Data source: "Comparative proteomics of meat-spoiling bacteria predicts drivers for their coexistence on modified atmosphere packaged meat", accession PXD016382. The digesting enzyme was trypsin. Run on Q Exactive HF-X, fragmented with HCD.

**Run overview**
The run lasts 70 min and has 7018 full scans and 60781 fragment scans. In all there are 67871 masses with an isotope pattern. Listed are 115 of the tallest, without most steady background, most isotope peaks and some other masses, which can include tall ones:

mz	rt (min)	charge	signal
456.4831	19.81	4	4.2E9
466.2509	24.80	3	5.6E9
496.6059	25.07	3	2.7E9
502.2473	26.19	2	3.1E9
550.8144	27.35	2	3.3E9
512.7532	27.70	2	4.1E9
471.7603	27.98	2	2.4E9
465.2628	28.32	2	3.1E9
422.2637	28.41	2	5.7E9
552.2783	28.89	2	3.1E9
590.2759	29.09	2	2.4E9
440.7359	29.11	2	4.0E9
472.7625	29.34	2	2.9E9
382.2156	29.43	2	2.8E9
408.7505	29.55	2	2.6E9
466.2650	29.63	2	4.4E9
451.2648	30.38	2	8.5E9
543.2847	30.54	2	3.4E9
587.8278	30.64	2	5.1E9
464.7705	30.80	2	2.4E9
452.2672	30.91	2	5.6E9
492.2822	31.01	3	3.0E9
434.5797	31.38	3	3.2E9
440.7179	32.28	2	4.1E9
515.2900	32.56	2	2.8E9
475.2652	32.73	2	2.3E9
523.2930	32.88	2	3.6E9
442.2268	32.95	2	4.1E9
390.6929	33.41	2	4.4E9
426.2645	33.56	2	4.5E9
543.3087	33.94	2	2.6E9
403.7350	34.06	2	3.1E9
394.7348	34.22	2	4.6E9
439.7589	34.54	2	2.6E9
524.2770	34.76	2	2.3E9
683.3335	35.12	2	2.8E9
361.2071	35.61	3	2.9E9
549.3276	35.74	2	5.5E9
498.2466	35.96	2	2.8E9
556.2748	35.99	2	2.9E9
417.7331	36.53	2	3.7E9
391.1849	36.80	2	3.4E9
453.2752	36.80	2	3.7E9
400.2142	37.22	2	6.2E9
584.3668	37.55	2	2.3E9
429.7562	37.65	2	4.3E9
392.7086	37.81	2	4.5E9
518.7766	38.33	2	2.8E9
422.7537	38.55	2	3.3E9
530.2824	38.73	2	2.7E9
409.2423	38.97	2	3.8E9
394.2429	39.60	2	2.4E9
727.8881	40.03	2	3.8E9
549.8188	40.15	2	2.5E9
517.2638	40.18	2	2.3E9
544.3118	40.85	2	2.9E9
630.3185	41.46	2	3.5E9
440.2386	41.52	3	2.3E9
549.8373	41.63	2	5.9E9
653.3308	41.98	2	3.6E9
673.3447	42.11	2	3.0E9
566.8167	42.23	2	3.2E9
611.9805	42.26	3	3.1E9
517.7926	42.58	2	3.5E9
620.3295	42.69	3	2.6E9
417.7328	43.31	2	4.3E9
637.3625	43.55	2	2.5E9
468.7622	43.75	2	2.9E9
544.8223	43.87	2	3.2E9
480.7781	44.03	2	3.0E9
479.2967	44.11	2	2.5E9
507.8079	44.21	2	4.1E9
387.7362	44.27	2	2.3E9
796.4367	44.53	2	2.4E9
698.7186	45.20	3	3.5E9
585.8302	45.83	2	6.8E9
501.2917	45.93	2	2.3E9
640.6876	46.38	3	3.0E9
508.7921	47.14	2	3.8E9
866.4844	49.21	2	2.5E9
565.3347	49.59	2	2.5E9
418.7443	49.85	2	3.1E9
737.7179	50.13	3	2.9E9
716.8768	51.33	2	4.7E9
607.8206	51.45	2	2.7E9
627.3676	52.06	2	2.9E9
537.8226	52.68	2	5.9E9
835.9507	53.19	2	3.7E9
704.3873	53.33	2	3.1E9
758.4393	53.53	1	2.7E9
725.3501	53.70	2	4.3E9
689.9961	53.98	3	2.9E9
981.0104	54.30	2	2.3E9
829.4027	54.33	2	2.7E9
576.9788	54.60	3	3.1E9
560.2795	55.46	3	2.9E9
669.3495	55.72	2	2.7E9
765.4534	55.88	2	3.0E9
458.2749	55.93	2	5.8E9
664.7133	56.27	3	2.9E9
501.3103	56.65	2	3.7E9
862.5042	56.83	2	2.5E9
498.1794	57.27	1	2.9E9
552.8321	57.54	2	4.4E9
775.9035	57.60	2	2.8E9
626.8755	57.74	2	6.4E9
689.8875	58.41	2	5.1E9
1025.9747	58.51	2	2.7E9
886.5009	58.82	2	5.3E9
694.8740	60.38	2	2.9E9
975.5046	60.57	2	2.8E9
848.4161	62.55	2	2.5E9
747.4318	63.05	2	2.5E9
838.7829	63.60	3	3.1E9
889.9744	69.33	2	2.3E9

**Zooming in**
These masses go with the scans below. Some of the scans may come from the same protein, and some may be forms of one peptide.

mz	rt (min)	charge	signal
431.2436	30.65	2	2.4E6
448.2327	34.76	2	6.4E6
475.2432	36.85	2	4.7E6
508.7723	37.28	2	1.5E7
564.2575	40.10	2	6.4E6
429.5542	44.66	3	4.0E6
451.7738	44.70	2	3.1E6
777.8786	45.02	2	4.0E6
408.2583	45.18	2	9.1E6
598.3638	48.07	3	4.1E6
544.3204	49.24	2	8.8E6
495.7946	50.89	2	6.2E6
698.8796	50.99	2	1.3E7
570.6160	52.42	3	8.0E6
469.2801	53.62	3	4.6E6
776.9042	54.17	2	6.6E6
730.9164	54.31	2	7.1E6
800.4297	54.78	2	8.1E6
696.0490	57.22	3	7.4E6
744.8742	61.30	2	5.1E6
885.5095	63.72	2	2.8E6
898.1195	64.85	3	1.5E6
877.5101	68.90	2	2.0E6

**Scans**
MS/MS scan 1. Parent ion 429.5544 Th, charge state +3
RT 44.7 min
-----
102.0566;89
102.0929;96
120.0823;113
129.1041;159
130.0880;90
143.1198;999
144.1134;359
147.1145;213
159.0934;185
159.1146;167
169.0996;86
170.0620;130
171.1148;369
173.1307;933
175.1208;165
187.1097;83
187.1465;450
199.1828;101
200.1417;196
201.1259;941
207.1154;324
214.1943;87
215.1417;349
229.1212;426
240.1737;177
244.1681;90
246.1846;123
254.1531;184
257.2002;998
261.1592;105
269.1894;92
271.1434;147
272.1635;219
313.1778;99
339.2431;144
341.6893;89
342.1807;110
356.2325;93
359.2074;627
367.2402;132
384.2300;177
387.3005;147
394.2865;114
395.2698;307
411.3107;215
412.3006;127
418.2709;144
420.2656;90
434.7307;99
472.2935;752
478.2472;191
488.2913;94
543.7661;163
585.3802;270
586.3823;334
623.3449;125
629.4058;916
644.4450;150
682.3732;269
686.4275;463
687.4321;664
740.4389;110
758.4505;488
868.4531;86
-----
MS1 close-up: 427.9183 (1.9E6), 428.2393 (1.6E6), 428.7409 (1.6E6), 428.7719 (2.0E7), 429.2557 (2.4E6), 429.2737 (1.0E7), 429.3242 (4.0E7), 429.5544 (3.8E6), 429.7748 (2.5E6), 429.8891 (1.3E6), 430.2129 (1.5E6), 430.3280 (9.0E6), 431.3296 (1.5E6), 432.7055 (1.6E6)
Peptide: SIMSWGHEIAR
Posterior probability: 0.99
Peak assignments: b2 at 201.1259, a2 at 173.1307, y6 at 682.3732, y8^2 at 478.2472, W immonium at 159.0934, y1 at 175.1208, y9^2 at 543.7661, y5^2 at 313.1778, y7^2 at 434.7307, y4 at 488.2913, y6^2 at 341.6893, E immonium at 102.0566, y7 at 868.4531

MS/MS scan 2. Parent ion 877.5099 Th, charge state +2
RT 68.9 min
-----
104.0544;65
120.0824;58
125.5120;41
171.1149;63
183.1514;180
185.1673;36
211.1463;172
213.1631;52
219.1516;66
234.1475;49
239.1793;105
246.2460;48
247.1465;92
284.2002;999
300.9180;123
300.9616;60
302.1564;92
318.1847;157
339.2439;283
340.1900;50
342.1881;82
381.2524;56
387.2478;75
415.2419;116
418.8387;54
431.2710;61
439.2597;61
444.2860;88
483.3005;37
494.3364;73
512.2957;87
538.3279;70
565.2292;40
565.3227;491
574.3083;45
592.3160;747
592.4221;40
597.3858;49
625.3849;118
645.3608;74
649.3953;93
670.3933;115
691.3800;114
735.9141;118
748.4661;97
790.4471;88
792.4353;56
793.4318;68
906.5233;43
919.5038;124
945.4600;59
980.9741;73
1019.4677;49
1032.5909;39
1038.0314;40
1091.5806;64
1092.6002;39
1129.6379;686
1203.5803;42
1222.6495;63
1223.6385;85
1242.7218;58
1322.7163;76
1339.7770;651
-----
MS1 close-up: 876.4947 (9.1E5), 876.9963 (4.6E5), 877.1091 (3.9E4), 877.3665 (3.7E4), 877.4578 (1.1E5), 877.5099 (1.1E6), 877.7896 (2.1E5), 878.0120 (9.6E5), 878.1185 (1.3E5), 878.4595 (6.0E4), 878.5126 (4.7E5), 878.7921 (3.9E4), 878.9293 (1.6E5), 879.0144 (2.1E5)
Peptide: LGLMPLPLEVVPFGSGK
Posterior probability: 0.99
Peak assignments: b3 at 284.2002, y6 at 592.3160, y11 at 1129.6379, y13 at 1339.7770, y11^2 at 565.3227, int PL-28 at 183.1514, int PL at 211.1463, y9 at 919.5038, b6 at 625.3849, y14^2 at 735.9141, b4 at 415.2419, y13^2 at 670.3933, y7 at 691.3800, int PLPLEV at 649.3953, int GLM at 302.1564, y8 at 790.4471, b5 at 512.2957, int LMP at 342.1881, a4 at 387.2478, int PLEVV at 538.3279, M immonium at 104.0544, b2 at 171.1149, int PLEV at 439.2597, F immonium at 120.0824, y12 at 1242.7218, int PLE at 340.1900, a6 at 597.3858, y6-18 at 574.3083, y10 at 1032.5909

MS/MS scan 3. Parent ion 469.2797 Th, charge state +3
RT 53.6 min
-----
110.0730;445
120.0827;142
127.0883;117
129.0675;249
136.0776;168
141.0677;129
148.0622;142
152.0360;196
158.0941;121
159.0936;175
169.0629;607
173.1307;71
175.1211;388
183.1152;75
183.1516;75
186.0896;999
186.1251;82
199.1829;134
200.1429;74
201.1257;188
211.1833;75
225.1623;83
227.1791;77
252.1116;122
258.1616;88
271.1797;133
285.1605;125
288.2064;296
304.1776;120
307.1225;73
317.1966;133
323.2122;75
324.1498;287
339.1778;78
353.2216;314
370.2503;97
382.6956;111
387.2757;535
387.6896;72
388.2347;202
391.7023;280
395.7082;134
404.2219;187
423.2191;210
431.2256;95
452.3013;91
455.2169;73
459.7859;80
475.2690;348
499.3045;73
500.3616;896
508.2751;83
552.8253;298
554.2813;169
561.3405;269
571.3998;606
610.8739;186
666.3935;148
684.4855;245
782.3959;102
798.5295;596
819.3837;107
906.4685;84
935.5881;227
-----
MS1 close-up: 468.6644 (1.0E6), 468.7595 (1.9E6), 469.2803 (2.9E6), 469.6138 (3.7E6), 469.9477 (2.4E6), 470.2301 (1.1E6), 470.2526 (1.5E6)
Peptide: GQVWHNLALVLR
Posterior probability: 0.99
Peak assignments: b2 at 186.0896, y4 at 500.3616, b2-17 at 169.0629, y5 at 571.3998, y7 at 798.5295, y3 at 387.2757, H immonium at 110.0730, y1 at 175.1211, y9-17^2 at 552.8253, y2 at 288.2064, int WH at 324.1498, y9^2 at 561.3405, y6 at 684.4855, y8 at 935.5881, int VWH at 423.2191, y10^2 at 610.8739, W immonium at 159.0936, y11-17^2 at 666.3935, y2-17 at 271.1797, b3 at 285.1605, int HN at 252.1116, a2 at 158.0941, y3-17 at 370.2503, b8 at 906.4685, y8-17^2 at 459.7859

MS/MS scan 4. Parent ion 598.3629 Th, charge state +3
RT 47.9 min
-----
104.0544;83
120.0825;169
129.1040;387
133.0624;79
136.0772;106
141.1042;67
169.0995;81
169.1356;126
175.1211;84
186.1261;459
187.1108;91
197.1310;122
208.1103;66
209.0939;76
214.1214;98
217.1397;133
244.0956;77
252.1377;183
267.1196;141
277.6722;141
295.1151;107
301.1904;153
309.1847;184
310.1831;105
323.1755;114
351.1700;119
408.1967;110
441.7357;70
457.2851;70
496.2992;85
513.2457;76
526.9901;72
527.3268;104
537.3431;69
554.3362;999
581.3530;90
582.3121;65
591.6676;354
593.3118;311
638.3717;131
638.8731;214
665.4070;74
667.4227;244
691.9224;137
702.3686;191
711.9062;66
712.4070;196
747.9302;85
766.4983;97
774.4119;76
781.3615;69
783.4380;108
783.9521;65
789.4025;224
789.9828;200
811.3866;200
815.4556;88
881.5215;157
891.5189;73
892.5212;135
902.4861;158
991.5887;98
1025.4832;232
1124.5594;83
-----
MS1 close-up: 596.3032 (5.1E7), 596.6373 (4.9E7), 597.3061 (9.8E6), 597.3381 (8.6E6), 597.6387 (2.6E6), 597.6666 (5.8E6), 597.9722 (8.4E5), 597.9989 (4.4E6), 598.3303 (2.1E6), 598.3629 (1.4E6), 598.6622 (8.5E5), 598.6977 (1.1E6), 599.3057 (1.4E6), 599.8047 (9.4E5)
Peptide: NVPVIQVVKPQQAMLK selected as M+1
Posterior probability: 0.20
Other possibilities: LLNLKKGDSQILFFR selected as M+1, 0.05
The fragments do not clearly separate these candidates.
Peak assignments (first sequence): a2 at 186.1261, y1-18 at 129.1040, y14^2 at 789.9828, y12^2 at 691.9224, b2 at 214.1214, y7 at 815.4556, M immonium at 104.0544

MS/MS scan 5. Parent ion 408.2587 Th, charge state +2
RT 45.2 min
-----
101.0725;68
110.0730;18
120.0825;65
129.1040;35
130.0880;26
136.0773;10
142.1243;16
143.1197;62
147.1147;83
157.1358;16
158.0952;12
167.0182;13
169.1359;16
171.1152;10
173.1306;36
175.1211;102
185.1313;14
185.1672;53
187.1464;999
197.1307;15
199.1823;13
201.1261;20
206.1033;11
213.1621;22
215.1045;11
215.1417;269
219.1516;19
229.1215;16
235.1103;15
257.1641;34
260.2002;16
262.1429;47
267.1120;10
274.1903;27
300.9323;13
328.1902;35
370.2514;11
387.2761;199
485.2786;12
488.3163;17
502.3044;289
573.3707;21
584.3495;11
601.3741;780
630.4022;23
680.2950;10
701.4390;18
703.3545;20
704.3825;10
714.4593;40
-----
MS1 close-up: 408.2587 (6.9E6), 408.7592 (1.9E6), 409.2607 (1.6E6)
Peptide: TLVDIVR
Posterior probability: 0.99
Peak assignments: a2 at 187.1464, y5 at 601.3741, y4 at 502.3044, b2 at 215.1417, y3 at 387.2761, y1 at 175.1211, int LV-28 at 185.1672, y6 at 714.4593, int LVD at 328.1902, y2-17 at 257.1641, y2 at 274.1903, int LV at 213.1621, int DI-28 at 201.1261, int DI at 229.1215, b2-18 at 197.1307, y4-17 at 485.2786, y1-17 at 158.0952, y5-17 at 584.3495, y3-17 at 370.2514, int VD at 215.1045

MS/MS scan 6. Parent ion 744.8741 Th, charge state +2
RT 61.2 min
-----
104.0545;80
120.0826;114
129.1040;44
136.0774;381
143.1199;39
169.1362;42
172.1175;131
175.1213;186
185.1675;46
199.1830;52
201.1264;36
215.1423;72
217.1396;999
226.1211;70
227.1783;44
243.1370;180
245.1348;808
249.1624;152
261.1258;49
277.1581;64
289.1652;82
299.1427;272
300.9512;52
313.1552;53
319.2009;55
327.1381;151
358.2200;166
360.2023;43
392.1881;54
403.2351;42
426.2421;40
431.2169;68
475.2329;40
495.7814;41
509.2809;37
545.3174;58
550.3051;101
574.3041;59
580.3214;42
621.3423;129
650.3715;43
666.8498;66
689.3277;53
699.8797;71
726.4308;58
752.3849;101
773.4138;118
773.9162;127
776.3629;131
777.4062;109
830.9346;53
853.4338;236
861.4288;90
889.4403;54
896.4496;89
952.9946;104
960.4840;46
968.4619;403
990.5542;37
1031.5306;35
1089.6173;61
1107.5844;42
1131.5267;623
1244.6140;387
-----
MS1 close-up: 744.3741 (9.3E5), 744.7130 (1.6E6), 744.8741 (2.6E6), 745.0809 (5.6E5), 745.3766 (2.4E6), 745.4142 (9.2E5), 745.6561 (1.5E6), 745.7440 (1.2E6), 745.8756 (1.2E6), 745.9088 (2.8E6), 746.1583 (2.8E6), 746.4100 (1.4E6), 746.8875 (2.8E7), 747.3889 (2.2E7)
Peptide: MIIYDTMAFLDR
Posterior probability: 0.99
Peak assignments: a2 at 217.1396, b2 at 245.1348, y9 at 1131.5267, y8 at 968.4619, y10 at 1244.6140, Y immonium at 136.0774, y7 at 853.4338, y1 at 175.1213, b3 at 358.2200, int IY-28 at 249.1624, y5 at 621.3423, F immonium at 120.0826, y4 at 550.3051, y6 at 752.3849, M immonium at 104.0545, int IY at 277.1581, int IYD at 392.1881, int II-28 at 199.1830, int II at 227.1783, y3 at 403.2351

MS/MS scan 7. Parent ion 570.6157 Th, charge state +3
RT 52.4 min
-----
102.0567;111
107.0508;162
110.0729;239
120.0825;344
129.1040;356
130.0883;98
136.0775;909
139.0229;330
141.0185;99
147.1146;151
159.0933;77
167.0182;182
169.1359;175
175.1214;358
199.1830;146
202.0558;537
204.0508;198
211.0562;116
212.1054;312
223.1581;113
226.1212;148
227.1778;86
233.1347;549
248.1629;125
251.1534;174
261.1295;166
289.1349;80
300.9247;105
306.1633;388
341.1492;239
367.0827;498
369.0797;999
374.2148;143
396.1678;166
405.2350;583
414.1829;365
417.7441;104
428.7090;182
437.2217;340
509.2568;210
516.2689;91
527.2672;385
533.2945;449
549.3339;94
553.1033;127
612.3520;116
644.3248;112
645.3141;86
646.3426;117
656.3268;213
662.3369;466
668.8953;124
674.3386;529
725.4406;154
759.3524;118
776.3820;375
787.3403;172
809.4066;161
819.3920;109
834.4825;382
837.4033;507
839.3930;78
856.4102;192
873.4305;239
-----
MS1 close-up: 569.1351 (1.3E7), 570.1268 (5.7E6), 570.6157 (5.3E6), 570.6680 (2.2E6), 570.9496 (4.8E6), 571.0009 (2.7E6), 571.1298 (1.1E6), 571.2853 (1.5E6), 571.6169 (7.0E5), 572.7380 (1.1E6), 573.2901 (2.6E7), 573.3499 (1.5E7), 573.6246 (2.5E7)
Peptide: EFHLFYPNEQVMR
Posterior probability: 0.99
Peak assignments: Y immonium at 136.0775, y3 at 405.2350, b5 at 674.3386, b6 at 837.4033, y5 at 662.3369, y4 at 533.2945, y2 at 306.1633, b4 at 527.2672, y6 at 776.3820, b3 at 414.1829, y1 at 175.1214, F immonium at 120.0825, y7^2 at 437.2217, int PN at 212.1054, H immonium at 110.0729, int PNE at 341.1492, y7 at 873.4305, b5-18 at 656.3268, b4-18 at 509.2568, y7-17 at 856.4102, y7-17^2 at 428.7090, int HL at 251.1534, b3-18 at 396.1678, a6 at 809.4066, y6-17 at 759.3524, a5 at 646.3426, int HL-28 at 223.1581, y5-18 at 644.3248, a1 at 102.0567, b6-18 at 819.3920, y4-17 at 516.2689, y5-17 at 645.3141, y2-17 at 289.1349

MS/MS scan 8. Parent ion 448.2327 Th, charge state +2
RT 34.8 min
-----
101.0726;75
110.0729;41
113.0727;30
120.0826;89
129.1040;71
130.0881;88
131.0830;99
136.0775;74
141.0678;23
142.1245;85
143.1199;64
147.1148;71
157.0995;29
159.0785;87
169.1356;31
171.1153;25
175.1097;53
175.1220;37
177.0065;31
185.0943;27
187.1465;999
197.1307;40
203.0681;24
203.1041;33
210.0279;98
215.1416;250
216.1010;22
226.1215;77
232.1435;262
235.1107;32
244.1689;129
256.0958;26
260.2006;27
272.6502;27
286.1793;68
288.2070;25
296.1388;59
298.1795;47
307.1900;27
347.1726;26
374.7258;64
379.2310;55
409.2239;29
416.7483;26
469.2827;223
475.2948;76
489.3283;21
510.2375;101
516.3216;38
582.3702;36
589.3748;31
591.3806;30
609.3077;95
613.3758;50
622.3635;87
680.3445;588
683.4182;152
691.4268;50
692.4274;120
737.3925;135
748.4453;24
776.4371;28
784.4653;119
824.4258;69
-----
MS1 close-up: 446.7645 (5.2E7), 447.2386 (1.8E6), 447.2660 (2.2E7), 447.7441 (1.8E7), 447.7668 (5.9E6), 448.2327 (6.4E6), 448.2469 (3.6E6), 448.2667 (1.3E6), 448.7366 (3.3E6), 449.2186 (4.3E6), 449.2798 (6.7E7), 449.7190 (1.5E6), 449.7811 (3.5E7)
Peptide: ASDFSQLK
Posterior probability: 0.90
Peak assignments: y6 at 737.3925, a2 at 131.0830, F immonium at 120.0826, y1-17 at 130.0881, y5 at 622.3635, b2 at 159.0785, y4 at 475.2948, Q immonium at 101.0726, y1-18 at 129.1040, y1 at 147.1148, y7 at 824.4258, y2 at 260.2006, b3-18 at 256.0958, b2-18 at 141.0678

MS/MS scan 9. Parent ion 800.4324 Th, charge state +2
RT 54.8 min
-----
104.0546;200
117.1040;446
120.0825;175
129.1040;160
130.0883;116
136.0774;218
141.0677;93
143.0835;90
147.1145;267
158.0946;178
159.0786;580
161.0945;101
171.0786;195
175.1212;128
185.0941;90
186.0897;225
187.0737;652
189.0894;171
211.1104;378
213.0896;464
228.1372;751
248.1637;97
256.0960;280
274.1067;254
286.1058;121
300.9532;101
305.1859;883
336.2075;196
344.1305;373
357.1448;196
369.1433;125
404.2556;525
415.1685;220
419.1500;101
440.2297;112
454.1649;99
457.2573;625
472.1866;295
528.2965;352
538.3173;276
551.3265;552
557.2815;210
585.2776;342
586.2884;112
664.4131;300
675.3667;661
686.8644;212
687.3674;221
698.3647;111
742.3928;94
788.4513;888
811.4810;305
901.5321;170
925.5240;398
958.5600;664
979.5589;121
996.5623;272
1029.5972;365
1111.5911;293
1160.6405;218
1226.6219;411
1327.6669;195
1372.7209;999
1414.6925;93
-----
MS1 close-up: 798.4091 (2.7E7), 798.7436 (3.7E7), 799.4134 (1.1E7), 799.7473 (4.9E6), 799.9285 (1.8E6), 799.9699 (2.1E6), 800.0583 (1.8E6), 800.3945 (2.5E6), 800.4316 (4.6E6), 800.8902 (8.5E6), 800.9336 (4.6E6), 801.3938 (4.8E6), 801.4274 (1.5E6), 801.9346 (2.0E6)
Peptide: VQPDMAGIIFAPGQR
Posterior probability: 0.99
Peak assignments: y13 at 1372.7209, y7 at 788.4513, b2 at 228.1372, y9 at 958.5600, y6 at 675.3667, y4 at 457.2573, b2-17 at 211.1104, int PDM at 344.1305, y10 at 1029.5972, y5 at 528.2965, int PDMAGI at 585.2776, y13^2 isotope at 687.3674, int PDMA at 415.1685, y11 at 1160.6405, y13^2 at 686.8644, M immonium at 104.0546, y1-17 at 158.0946, F immonium at 120.0825, y8 at 901.5321, y1 at 175.1212, y4-17 at 440.2297

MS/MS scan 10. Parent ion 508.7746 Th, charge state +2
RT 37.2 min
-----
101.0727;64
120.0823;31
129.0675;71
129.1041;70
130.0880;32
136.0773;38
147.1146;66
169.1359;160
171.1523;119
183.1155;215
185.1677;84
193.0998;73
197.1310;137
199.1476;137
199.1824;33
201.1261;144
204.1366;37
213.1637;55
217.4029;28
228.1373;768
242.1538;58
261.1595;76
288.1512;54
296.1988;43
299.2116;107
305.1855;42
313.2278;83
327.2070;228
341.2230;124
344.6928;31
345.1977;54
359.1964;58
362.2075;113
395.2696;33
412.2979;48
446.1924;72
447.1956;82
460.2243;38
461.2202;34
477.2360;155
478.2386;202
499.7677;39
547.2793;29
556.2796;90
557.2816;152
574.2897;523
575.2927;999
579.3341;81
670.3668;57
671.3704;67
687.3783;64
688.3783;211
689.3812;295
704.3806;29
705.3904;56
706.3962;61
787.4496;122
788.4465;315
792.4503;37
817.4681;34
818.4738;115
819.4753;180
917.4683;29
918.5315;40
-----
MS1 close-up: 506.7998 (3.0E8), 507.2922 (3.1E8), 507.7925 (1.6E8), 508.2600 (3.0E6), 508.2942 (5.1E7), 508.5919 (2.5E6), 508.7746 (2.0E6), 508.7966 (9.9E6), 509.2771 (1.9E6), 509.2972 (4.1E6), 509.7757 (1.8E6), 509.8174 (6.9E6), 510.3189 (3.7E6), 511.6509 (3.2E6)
Peptide: VEDADLLNK
Posterior probability: 0.30
Peak assignments: a2 at 201.1261, y2 at 261.1595, y1 at 147.1146, precursor-18^2 at 499.7677, y1-17 at 130.0880, y8 at 917.4683

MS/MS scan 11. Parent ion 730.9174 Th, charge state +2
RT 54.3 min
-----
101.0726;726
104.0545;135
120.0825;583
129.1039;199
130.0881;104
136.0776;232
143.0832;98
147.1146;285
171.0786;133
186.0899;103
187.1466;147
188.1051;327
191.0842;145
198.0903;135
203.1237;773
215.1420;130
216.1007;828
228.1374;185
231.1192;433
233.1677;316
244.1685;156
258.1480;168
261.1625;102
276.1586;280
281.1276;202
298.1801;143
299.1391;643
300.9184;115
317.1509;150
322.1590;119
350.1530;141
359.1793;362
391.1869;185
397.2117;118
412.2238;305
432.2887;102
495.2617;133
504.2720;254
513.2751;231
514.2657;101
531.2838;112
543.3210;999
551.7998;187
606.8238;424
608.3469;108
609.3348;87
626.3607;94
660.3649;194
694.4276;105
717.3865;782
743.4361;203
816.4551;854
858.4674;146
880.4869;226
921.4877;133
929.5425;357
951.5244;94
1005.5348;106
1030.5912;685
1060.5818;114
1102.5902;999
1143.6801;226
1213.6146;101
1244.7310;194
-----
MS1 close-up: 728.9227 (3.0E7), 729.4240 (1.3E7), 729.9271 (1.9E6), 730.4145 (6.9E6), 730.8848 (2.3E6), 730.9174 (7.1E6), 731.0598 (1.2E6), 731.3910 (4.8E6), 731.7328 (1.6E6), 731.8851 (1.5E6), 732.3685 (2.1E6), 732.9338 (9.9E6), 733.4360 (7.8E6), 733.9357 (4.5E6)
Peptide: NTTLTIVGGVLDEK selected as M+1
Posterior probability: 0.99
Peak assignments: y8 at 816.4551, b2 at 216.1007, y7 at 717.3865, y10 at 1030.5912, b3-18 at 299.1391, y9 at 929.5425, a2 at 188.1051, b4-18 at 412.2238, y1 at 147.1146, y2 at 276.1586, y4 at 504.2720, b5-18 at 513.2751, y11 at 1143.6801, b7 at 743.4361, y1-18 at 129.1039, y6 at 660.3649, y12 at 1244.7310, y3 at 391.1869, y2-18 at 258.1480, b3 at 317.1509, int TL-28 at 187.1466, b2-18 at 198.0903, int TL at 215.1420, b5 at 531.2838, y1-17 at 130.0881, b6-18 at 626.3607

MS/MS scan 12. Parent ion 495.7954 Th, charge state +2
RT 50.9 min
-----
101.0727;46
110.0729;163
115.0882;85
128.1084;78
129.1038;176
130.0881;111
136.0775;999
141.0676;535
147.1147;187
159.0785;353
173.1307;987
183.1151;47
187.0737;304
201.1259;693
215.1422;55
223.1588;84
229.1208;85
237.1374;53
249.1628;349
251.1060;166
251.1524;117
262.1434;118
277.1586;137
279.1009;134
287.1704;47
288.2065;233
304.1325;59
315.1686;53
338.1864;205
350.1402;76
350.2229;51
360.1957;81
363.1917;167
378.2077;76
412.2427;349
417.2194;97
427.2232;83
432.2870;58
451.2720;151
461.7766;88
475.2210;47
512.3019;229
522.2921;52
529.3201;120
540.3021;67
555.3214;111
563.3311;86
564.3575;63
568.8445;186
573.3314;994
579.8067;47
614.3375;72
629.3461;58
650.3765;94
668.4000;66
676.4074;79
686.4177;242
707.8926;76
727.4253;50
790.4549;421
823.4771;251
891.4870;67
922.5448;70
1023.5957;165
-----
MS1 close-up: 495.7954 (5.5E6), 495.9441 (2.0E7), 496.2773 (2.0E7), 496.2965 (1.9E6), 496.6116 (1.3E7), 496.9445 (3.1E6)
Peptide: TVNLMTALK
Posterior probability: 0.90
Peak assignments: a2 at 173.1307, b2 at 201.1259, y7 at 790.4549, y1 at 147.1147, y1-18 at 129.1038, y1-17 at 130.0881, int LMTA at 417.2194, y5 at 563.3311, y6 at 676.4074, y4 at 432.2870, b3 at 315.1686, a3 at 287.1704, b2-18 at 183.1151
Probable co-eluting peptide: ADYITVHIPLTDK (3+), giving b2 at 187.0737, y2 at 262.1434, b3 at 350.1402, y3 at 363.1917, y5 at 573.3314, y6 at 686.4177, y7 at 823.4771, y8 at 922.5448, y9 at 1023.5957

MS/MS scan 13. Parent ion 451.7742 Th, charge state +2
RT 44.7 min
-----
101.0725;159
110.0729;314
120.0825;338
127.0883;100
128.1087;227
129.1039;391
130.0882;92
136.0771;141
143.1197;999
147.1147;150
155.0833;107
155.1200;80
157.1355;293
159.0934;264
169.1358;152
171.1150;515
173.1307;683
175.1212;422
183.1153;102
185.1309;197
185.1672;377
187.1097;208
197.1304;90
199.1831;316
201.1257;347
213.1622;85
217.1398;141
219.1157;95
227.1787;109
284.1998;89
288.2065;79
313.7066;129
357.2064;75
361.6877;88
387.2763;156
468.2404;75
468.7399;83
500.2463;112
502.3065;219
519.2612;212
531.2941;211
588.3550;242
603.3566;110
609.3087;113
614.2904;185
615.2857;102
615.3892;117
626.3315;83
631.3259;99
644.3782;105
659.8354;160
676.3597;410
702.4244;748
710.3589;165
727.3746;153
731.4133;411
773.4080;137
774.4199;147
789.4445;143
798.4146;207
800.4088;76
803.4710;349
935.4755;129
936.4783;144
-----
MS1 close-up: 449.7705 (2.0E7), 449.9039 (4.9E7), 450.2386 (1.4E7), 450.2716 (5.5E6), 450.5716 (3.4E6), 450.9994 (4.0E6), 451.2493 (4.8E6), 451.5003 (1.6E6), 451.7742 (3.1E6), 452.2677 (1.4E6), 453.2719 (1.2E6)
Peptide: VTSLDVLR
Posterior probability: 0.99
Peak assignments: y6 at 702.4244, a2 at 173.1307, y1 at 175.1212, y7 at 803.4710, b2 at 201.1257, y4 at 502.3065, y3 at 387.2763, y5 at 615.3892, b2-18 at 183.1153, y2 at 288.2065
Probable co-eluting peptide: VAIVTGPVEHAINGMHR (4+), giving b2 at 171.1150, b3 at 284.1998, y4 at 500.2463, y5 at 614.2904, y6 at 727.3746, y7 at 798.4146, y8 at 935.4755

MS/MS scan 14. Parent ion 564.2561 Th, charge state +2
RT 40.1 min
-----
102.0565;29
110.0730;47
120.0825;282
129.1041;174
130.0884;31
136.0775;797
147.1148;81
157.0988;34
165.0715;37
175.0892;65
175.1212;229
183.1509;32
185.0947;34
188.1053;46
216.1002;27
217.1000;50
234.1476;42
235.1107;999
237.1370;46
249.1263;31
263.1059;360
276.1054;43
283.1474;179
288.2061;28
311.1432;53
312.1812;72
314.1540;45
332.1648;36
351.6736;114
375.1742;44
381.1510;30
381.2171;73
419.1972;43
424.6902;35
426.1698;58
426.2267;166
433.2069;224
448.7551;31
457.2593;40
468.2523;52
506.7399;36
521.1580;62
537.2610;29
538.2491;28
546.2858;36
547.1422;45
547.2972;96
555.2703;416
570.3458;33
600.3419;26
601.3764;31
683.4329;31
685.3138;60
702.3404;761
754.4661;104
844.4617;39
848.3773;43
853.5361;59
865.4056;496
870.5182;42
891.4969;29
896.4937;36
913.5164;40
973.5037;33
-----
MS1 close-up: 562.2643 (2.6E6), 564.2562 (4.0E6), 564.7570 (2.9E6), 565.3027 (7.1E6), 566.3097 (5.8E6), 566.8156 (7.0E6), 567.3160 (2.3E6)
Peptide: DFYFENHR
Posterior probability: 0.99
Peak assignments: a2 at 235.1107, Y immonium at 136.0775, y5 at 702.3404, y6 at 865.4056, y4 at 555.2703, b2 at 263.1059, F immonium at 120.0825, y1 at 175.1212, y6^2 at 433.2069, int FY-28 at 283.1474, y3 at 426.2267, y5^2 at 351.6736, y2 at 312.1812, y5-17 at 685.3138, b3 at 426.1698, int FY at 311.1432, H immonium at 110.0730, y6-17 at 848.3773, y7^2 at 506.7399, y6-17^2 at 424.6902, y4-18 at 537.2610, E immonium at 102.0565, y4-17 at 538.2491

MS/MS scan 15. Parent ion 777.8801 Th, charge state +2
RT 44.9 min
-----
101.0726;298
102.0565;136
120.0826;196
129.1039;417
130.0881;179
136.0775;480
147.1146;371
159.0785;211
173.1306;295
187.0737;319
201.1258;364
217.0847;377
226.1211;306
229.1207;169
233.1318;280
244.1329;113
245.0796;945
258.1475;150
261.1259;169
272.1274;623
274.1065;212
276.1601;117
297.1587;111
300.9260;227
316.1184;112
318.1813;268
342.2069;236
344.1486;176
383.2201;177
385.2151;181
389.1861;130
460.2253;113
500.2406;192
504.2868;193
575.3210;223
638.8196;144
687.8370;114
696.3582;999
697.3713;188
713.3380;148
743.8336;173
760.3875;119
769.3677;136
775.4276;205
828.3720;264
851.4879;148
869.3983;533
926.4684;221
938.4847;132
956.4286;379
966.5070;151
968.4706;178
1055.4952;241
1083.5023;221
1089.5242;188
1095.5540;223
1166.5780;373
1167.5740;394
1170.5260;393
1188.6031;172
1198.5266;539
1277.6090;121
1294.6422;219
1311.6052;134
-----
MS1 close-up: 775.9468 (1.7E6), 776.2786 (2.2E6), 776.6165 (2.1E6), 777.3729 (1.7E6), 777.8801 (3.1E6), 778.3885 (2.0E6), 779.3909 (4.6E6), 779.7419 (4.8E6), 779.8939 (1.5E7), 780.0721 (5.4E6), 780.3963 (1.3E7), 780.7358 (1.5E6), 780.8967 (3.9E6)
Peptide: YPQAEDYIASVGNK
Posterior probability: 0.90
Peak assignments: y13^2 at 696.3582, Y immonium at 136.0775, y1-18 at 129.1039, y11 isotope at 1167.5740, y11 at 1166.5780, y1 at 147.1146, Q immonium at 101.0726, a2 at 233.1318, y3 at 318.1813, y10 at 1095.5540, y6 at 575.3210, y12 at 1294.6422, y5 at 504.2868, y1-17 at 130.0881, b2 at 261.1259, y9 at 966.5070, int ASV at 258.1475, y12-18^2 at 638.8196, precursor-17^2 at 769.3677, E immonium at 102.0565, b3 at 389.1861, y12-17 at 1277.6090, y13-17^2 at 687.8370, y2-17 at 244.1329, b4 at 460.2253, int AED at 316.1184, int PQA at 297.1587
Probable co-eluting peptide: DEIDDVSDDYIEK (2+), giving b2 at 245.0796, y2 at 276.1601, y7 at 869.3983, y8 at 968.4706, y9 at 1083.5023, y10 at 1198.5266, y11 at 1311.6052

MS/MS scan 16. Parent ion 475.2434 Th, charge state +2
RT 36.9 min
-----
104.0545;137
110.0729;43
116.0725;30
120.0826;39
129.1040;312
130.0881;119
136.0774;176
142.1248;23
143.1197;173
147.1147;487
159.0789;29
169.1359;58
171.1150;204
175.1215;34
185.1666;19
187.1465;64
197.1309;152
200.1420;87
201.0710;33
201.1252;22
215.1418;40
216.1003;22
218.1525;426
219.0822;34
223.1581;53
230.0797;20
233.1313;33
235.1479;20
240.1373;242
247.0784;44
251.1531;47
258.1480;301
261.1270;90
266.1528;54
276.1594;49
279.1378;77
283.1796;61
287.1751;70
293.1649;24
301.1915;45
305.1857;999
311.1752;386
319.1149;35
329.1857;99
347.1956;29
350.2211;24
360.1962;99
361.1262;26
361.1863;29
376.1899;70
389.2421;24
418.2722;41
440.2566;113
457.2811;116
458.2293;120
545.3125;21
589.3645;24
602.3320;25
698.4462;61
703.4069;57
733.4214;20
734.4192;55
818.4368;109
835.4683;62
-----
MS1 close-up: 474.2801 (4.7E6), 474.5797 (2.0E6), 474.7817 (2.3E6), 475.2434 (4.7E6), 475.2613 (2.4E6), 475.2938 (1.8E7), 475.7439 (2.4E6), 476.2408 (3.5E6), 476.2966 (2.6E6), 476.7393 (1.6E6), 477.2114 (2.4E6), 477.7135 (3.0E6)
Peptide: MDNISLEK
Posterior probability: 0.98
Peak assignments: y1 at 147.1147, y1-18 at 129.1040, y2-18 at 258.1480, M immonium at 104.0545, y1-17 at 130.0881, y7 at 818.4368, y6 at 703.4069, y2 at 276.1594, b2 at 247.0784, a2 at 219.0822, b3 at 361.1262, y3 at 389.2421, y5 at 589.3645

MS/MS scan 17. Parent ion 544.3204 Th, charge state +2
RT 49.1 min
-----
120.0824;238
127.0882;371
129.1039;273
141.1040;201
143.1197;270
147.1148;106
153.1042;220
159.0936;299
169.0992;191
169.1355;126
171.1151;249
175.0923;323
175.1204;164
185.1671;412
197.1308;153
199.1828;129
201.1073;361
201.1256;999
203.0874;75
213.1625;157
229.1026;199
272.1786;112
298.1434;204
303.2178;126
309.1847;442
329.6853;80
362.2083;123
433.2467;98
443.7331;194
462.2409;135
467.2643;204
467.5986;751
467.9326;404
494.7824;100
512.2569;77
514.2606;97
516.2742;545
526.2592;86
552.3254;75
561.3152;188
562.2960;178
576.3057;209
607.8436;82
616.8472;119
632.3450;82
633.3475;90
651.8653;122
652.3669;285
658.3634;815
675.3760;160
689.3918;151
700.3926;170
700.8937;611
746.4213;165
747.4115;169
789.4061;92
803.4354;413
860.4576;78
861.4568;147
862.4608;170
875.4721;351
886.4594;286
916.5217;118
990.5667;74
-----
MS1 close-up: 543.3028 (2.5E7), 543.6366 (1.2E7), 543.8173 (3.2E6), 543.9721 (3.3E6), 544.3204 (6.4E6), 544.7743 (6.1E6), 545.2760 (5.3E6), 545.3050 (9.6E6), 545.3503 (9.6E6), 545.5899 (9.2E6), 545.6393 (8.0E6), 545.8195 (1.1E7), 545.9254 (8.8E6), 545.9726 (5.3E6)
Peptide: GLLGAIEAGGTK selected as M+1
Posterior probability: 0.90
Peak assignments: y9 at 803.4354, y1-18 at 129.1039, a2 at 143.1197, b2 at 171.1151, b2-18 at 153.1042, y6 at 562.2960, y8 at 746.4213, y7 at 675.3760, y4 at 362.2083, y10 at 916.5217, y1 at 147.1148, y5 at 433.2467

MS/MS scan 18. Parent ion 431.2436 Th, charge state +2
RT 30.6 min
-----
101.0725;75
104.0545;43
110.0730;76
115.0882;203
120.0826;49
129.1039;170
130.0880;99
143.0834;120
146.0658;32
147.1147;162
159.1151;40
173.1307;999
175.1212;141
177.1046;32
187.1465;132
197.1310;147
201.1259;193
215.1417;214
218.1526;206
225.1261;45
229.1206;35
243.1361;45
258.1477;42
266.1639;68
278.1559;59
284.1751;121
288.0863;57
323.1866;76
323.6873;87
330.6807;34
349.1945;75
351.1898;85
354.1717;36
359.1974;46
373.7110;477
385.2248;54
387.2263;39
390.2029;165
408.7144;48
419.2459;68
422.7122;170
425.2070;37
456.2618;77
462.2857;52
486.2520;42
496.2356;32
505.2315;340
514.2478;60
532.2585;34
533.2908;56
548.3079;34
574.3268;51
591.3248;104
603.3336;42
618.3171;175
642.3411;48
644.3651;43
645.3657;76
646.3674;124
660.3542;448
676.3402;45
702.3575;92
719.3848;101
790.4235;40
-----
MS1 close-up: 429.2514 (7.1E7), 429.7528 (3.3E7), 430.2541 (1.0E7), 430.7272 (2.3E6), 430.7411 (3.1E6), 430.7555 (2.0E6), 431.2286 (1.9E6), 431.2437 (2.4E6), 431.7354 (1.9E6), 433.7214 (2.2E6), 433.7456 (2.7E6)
Peptide: SLGFATHK selected as M+1
Posterior probability: 0.99
Peak assignments: a2 at 173.1307, y6 at 660.3542, b2 at 201.1259, y1-18 at 129.1039, y1 at 147.1147, y2 at 284.1751, y1-17 at 130.0880, y4 at 456.2618, H immonium at 110.0730, y2-18 at 266.1639, y3 at 385.2248, F immonium at 120.0826, y6-18 at 642.3411, y5 at 603.3336, b3 at 258.1477, y7^2 at 387.2263, y6^2 at 330.6807

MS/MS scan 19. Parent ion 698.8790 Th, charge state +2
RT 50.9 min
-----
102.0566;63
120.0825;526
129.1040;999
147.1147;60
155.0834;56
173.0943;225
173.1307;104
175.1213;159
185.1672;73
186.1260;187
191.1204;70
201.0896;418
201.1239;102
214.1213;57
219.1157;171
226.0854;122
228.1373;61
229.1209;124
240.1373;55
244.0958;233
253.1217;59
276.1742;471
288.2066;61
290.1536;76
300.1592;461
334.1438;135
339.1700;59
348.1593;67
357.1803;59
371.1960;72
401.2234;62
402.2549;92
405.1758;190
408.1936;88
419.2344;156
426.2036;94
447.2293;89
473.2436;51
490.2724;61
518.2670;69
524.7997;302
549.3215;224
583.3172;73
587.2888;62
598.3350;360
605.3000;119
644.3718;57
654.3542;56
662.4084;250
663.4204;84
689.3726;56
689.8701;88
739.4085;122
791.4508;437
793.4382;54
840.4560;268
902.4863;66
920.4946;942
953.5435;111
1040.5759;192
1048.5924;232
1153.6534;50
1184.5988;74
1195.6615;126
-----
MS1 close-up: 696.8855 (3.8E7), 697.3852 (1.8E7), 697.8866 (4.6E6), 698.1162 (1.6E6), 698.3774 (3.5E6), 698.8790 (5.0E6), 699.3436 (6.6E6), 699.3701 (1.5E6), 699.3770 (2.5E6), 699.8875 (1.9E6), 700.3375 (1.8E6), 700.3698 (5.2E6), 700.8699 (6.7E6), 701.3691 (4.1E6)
Peptide: ENLSITGVTTSFK
Posterior probability: 0.99
Peak assignments: y1-18 at 129.1040, F immonium at 120.0825, y2-18 at 276.1742, y8 at 840.4560, b2 at 244.0958, y10 at 1040.5759, y7 at 739.4085, b2-18 at 226.0854, y9 at 953.5435, b4-18 at 426.2036, precursor-18^2 at 689.8701, y5 at 583.3172, a1 at 102.0566, y1 at 147.1147, b3-18 at 339.1700, b3 at 357.1803, y11 at 1153.6534

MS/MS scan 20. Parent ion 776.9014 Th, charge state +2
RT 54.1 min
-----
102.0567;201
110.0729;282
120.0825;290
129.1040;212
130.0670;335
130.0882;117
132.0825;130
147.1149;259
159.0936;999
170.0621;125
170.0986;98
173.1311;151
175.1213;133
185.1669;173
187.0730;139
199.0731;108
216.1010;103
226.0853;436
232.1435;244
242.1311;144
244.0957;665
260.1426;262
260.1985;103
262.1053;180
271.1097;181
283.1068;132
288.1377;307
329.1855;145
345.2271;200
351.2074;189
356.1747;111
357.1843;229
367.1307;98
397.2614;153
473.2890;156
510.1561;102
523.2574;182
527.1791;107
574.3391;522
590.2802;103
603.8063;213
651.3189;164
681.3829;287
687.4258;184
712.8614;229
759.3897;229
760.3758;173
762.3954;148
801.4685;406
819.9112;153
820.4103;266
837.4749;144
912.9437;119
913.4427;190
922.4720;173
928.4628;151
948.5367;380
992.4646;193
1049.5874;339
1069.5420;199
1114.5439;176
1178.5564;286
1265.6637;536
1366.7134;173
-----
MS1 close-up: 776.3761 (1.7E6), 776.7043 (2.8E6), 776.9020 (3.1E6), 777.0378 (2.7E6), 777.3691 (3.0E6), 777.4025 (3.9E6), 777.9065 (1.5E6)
Peptide: WTSETFNITQLGR
Posterior probability: 0.99
Peak assignments: W immonium at 159.0936, y11 at 1265.6637, y5 at 574.3391, y7 at 801.4685, y8 at 948.5367, y9 at 1049.5874, b2 at 288.1377, F immonium at 120.0825, a2 at 260.1426, y2 at 232.1435, E immonium at 102.0567, y3 at 345.2271, y6 at 687.4258, y12 at 1366.7134, y4 at 473.2890, int NIT at 329.1855, y1 at 175.1213

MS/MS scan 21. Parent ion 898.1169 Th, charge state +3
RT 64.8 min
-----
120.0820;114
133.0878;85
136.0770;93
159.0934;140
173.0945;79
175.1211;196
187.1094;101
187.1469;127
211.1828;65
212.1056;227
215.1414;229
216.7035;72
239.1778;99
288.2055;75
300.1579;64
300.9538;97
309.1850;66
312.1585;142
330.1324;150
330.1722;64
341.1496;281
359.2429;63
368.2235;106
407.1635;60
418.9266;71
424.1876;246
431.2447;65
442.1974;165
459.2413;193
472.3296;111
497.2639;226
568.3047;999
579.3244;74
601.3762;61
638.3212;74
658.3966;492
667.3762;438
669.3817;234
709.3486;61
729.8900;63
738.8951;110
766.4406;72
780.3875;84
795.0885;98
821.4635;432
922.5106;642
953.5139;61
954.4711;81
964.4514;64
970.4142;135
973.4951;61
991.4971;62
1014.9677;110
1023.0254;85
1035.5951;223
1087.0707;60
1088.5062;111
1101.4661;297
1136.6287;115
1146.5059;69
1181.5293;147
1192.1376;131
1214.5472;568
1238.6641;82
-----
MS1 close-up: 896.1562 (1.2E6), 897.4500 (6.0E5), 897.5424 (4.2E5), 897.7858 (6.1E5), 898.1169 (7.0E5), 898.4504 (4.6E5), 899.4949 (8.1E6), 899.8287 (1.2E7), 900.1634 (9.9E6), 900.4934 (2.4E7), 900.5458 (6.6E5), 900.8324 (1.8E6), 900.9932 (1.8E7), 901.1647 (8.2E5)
Peptide: DVWTAMHDM[+15.9949]LPNETLTYGELAIR
Posterior probability: 0.50
Other possibilities: DVWTAM[+15.9949]HDMLPNETLTYGELAIR, 0.30; DVW[+15.9949]TAMHDMLPNETLTYGELAIR, 0.05
Same sequence; the site is what is uncertain.
Peak assignments (first sequence): y8 at 922.5106, y6 at 658.3966, y7 at 821.4635, int PNE at 341.1496, y9 at 1035.5951, y1 at 175.1211, int PNET at 442.1974, W immonium at 159.0934, y10 at 1136.6287, y4 at 472.3296, y13^2 at 738.8951, a2 at 187.1094, Y immonium at 136.0770, y2 at 288.2055, int GEL at 300.1579, y13-18^2 at 729.8900, y3 at 359.2429, y5 at 601.3762

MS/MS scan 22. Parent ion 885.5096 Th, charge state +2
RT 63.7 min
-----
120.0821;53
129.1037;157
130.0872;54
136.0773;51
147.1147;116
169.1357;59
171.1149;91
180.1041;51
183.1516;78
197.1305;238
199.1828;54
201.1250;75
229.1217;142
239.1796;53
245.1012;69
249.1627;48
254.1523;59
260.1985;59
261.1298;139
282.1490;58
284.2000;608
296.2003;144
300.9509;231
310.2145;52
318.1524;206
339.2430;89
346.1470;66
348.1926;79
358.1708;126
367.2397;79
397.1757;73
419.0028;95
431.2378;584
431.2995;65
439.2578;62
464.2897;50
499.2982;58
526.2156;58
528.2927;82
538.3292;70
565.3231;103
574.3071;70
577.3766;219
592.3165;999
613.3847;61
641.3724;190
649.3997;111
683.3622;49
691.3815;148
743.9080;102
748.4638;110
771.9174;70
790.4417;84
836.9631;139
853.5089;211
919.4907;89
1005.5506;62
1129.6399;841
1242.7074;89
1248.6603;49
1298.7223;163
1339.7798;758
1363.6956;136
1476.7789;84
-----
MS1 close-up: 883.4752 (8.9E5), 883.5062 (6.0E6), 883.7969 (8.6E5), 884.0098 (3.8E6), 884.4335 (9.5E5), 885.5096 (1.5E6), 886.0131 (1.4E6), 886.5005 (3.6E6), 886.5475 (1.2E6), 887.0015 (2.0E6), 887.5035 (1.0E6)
Compared with scan 2, this peptide measures about 16.00 Da heavier. The peaks in common include that scan's b2, b3, y6, y7, y9, y11, y11^2 and y13. Moved by the same mass, divided by the ion's charge: that scan's b4 to 431.2378, b5 to 528.2927, b6 to 641.3724, y14^2 to 743.9080.
Peptide: LGLM[+15.9949]PLPLEVVPFGSGK
Posterior probability: 0.99
Peak assignments: y6 at 592.3165, y11 at 1129.6399, y13 at 1339.7798, b3 at 284.2000, b4 at 431.2378, int VP at 197.1305, b6-64 at 577.3766, precursor-64^2 at 853.5089, int GLM[+15.9949] at 318.1524, b6 at 641.3724, y1-18 at 129.1037, y7 at 691.3815, int VVP at 296.2003, int EV at 229.1217, int LM[+15.9949] at 261.1298, y1 at 147.1147, int PLPLEV at 649.3997, y11^2 at 565.3231, y14^2 at 743.9080, b2 at 171.1149, y9 at 919.4907, b5 at 528.2927, y4 at 348.1926, b4-64 at 367.2397, int EV-28 at 201.1250, int PLEVV at 538.3292, y6-18 at 574.3071, int PLEV at 439.2578, a6 at 613.3847, int VP-28 at 169.1357, y1-17 at 130.0872, F immonium at 120.0821, b5-64 at 464.2897

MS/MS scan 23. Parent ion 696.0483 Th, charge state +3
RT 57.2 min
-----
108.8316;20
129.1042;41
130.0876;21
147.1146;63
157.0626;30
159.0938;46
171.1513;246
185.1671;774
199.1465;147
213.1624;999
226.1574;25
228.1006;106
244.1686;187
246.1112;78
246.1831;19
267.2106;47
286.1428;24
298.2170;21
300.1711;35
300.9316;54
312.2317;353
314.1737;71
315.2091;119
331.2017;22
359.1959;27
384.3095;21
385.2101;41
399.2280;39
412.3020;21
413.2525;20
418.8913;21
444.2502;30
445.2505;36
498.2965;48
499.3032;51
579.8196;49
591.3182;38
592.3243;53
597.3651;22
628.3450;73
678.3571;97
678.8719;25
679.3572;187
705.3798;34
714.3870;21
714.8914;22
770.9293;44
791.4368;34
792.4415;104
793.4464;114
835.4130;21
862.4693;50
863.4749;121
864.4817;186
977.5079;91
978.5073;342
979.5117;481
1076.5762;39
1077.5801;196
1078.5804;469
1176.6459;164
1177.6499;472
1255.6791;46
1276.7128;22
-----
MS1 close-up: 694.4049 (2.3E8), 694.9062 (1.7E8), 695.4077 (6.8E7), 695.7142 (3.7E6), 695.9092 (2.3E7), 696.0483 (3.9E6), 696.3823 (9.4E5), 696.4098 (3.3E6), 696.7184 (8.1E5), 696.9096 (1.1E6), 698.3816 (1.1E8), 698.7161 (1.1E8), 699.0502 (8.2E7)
Peptide: SSALWLATPHEDAAYLLVK selected as M+1
Posterior probability: 0.90
Peak assignments: b3-18 at 228.1006, b3 at 246.1112, y11^2 at 628.3450, y1 at 147.1146, y10^2 at 579.8196, W immonium at 159.0938, y11 at 1255.6791, y14^2 at 770.9293, y1-18 at 129.1042, y13-18^2 at 705.3798, b2-18 at 157.0626, b4 at 359.1959, y12^2 at 678.8719, a4 at 331.2017, y13^2 isotope at 714.8914, y13^2 at 714.3870, y1-17 at 130.0876, y2 at 246.1831

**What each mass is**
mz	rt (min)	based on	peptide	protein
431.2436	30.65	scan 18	SLGFATHK selected as M+1	Glycosyltransferase (A0AB35G052)
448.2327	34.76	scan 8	ASDFSQLK	MGMT family protein (A0AB35FYR8)
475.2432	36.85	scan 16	MDNISLEK	rpiA
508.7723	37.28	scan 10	VEDADLLNK (only a guess)	trpF, if the peptide is right
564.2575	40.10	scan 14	DFYFENHR	Glycosyltransferase (A0AB35G052)
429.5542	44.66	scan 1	SIMSWGHEIAR	Glycosyltransferase (A0AB35G052)
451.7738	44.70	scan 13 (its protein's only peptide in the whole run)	VTSLDVLR	ulaG (rests on one peptide)
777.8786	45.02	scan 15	YPQAEDYIASVGNK	Glycosyltransferase (A0AB35G052)
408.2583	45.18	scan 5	TLVDIVR	trpF
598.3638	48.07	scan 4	NVPVIQVVKPQQAMLK selected as M+1 (only a guess)	trpF, if the peptide is right
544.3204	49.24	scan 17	GLLGAIEAGGTK selected as M+1	Fructokinase (A0AB35FY96)
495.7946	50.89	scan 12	TVNLMTALK	trpF
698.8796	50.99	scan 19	ENLSITGVTTSFK	rpiA
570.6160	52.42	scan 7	EFHLFYPNEQVMR	MGMT family protein (A0AB35FYR8)
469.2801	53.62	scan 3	GQVWHNLALVLR	Glycosyltransferase (A0AB35G052)
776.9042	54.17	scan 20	WTSETFNITQLGR	Glycosyltransferase (A0AB35G052)
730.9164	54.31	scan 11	NTTLTIVGGVLDEK selected as M+1	Glycosyltransferase (A0AB35G052)
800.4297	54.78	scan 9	VQPDMAGIIFAPGQR	trpF
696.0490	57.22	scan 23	SSALWLATPHEDAAYLLVK selected as M+1	Glycosyltransferase (A0AB35G052)
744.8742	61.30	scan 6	MIIYDTMAFLDR	MGMT family protein (A0AB35FYR8)
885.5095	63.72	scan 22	LGLM[+15.9949]PLPLEVVPFGSGK	rpiA
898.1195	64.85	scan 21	DVWTAMHDM[+15.9949]LPNETLTYGELAIR (site uncertain)	MGMT family protein (A0AB35FYR8)
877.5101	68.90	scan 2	LGLMPLPLEVVPFGSGK	rpiA

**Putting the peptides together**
- Scans 1, 3, 11, 14, 15, 18, 20 and 23: 8 peptides of Glycosyltransferase (KII88_06700, A0AB35G052). These scans cover residues 38-56, 104-114, 176-183, 193-219, 227-252 and 273-280 of its 286 residues.
- Scans 2, 16, 19 and 22: 3 peptides of Ribose-5-phosphate isomerase A (rpiA, A0AB35FZF1). These scans cover residues 1-8, 47-59 and 130-146 of its 231 residues.
- Scans 5, 9 and 12: 3 peptides of N-(5'-phosphoribosyl)anthranilate isomerase (trpF, A0AB35FZV7). These scans cover residues 21-35, 37-45 and 188-194 of its 195 residues. Scans 4 and 10 may belong here too.
- Scans 6, 7, 8 and 21: 4 peptides of MGMT family protein (KII88_03465, A0AB35FYR8). These scans cover residues 1-12, 35-47, 64-71 and 83-105 of its 174 residues.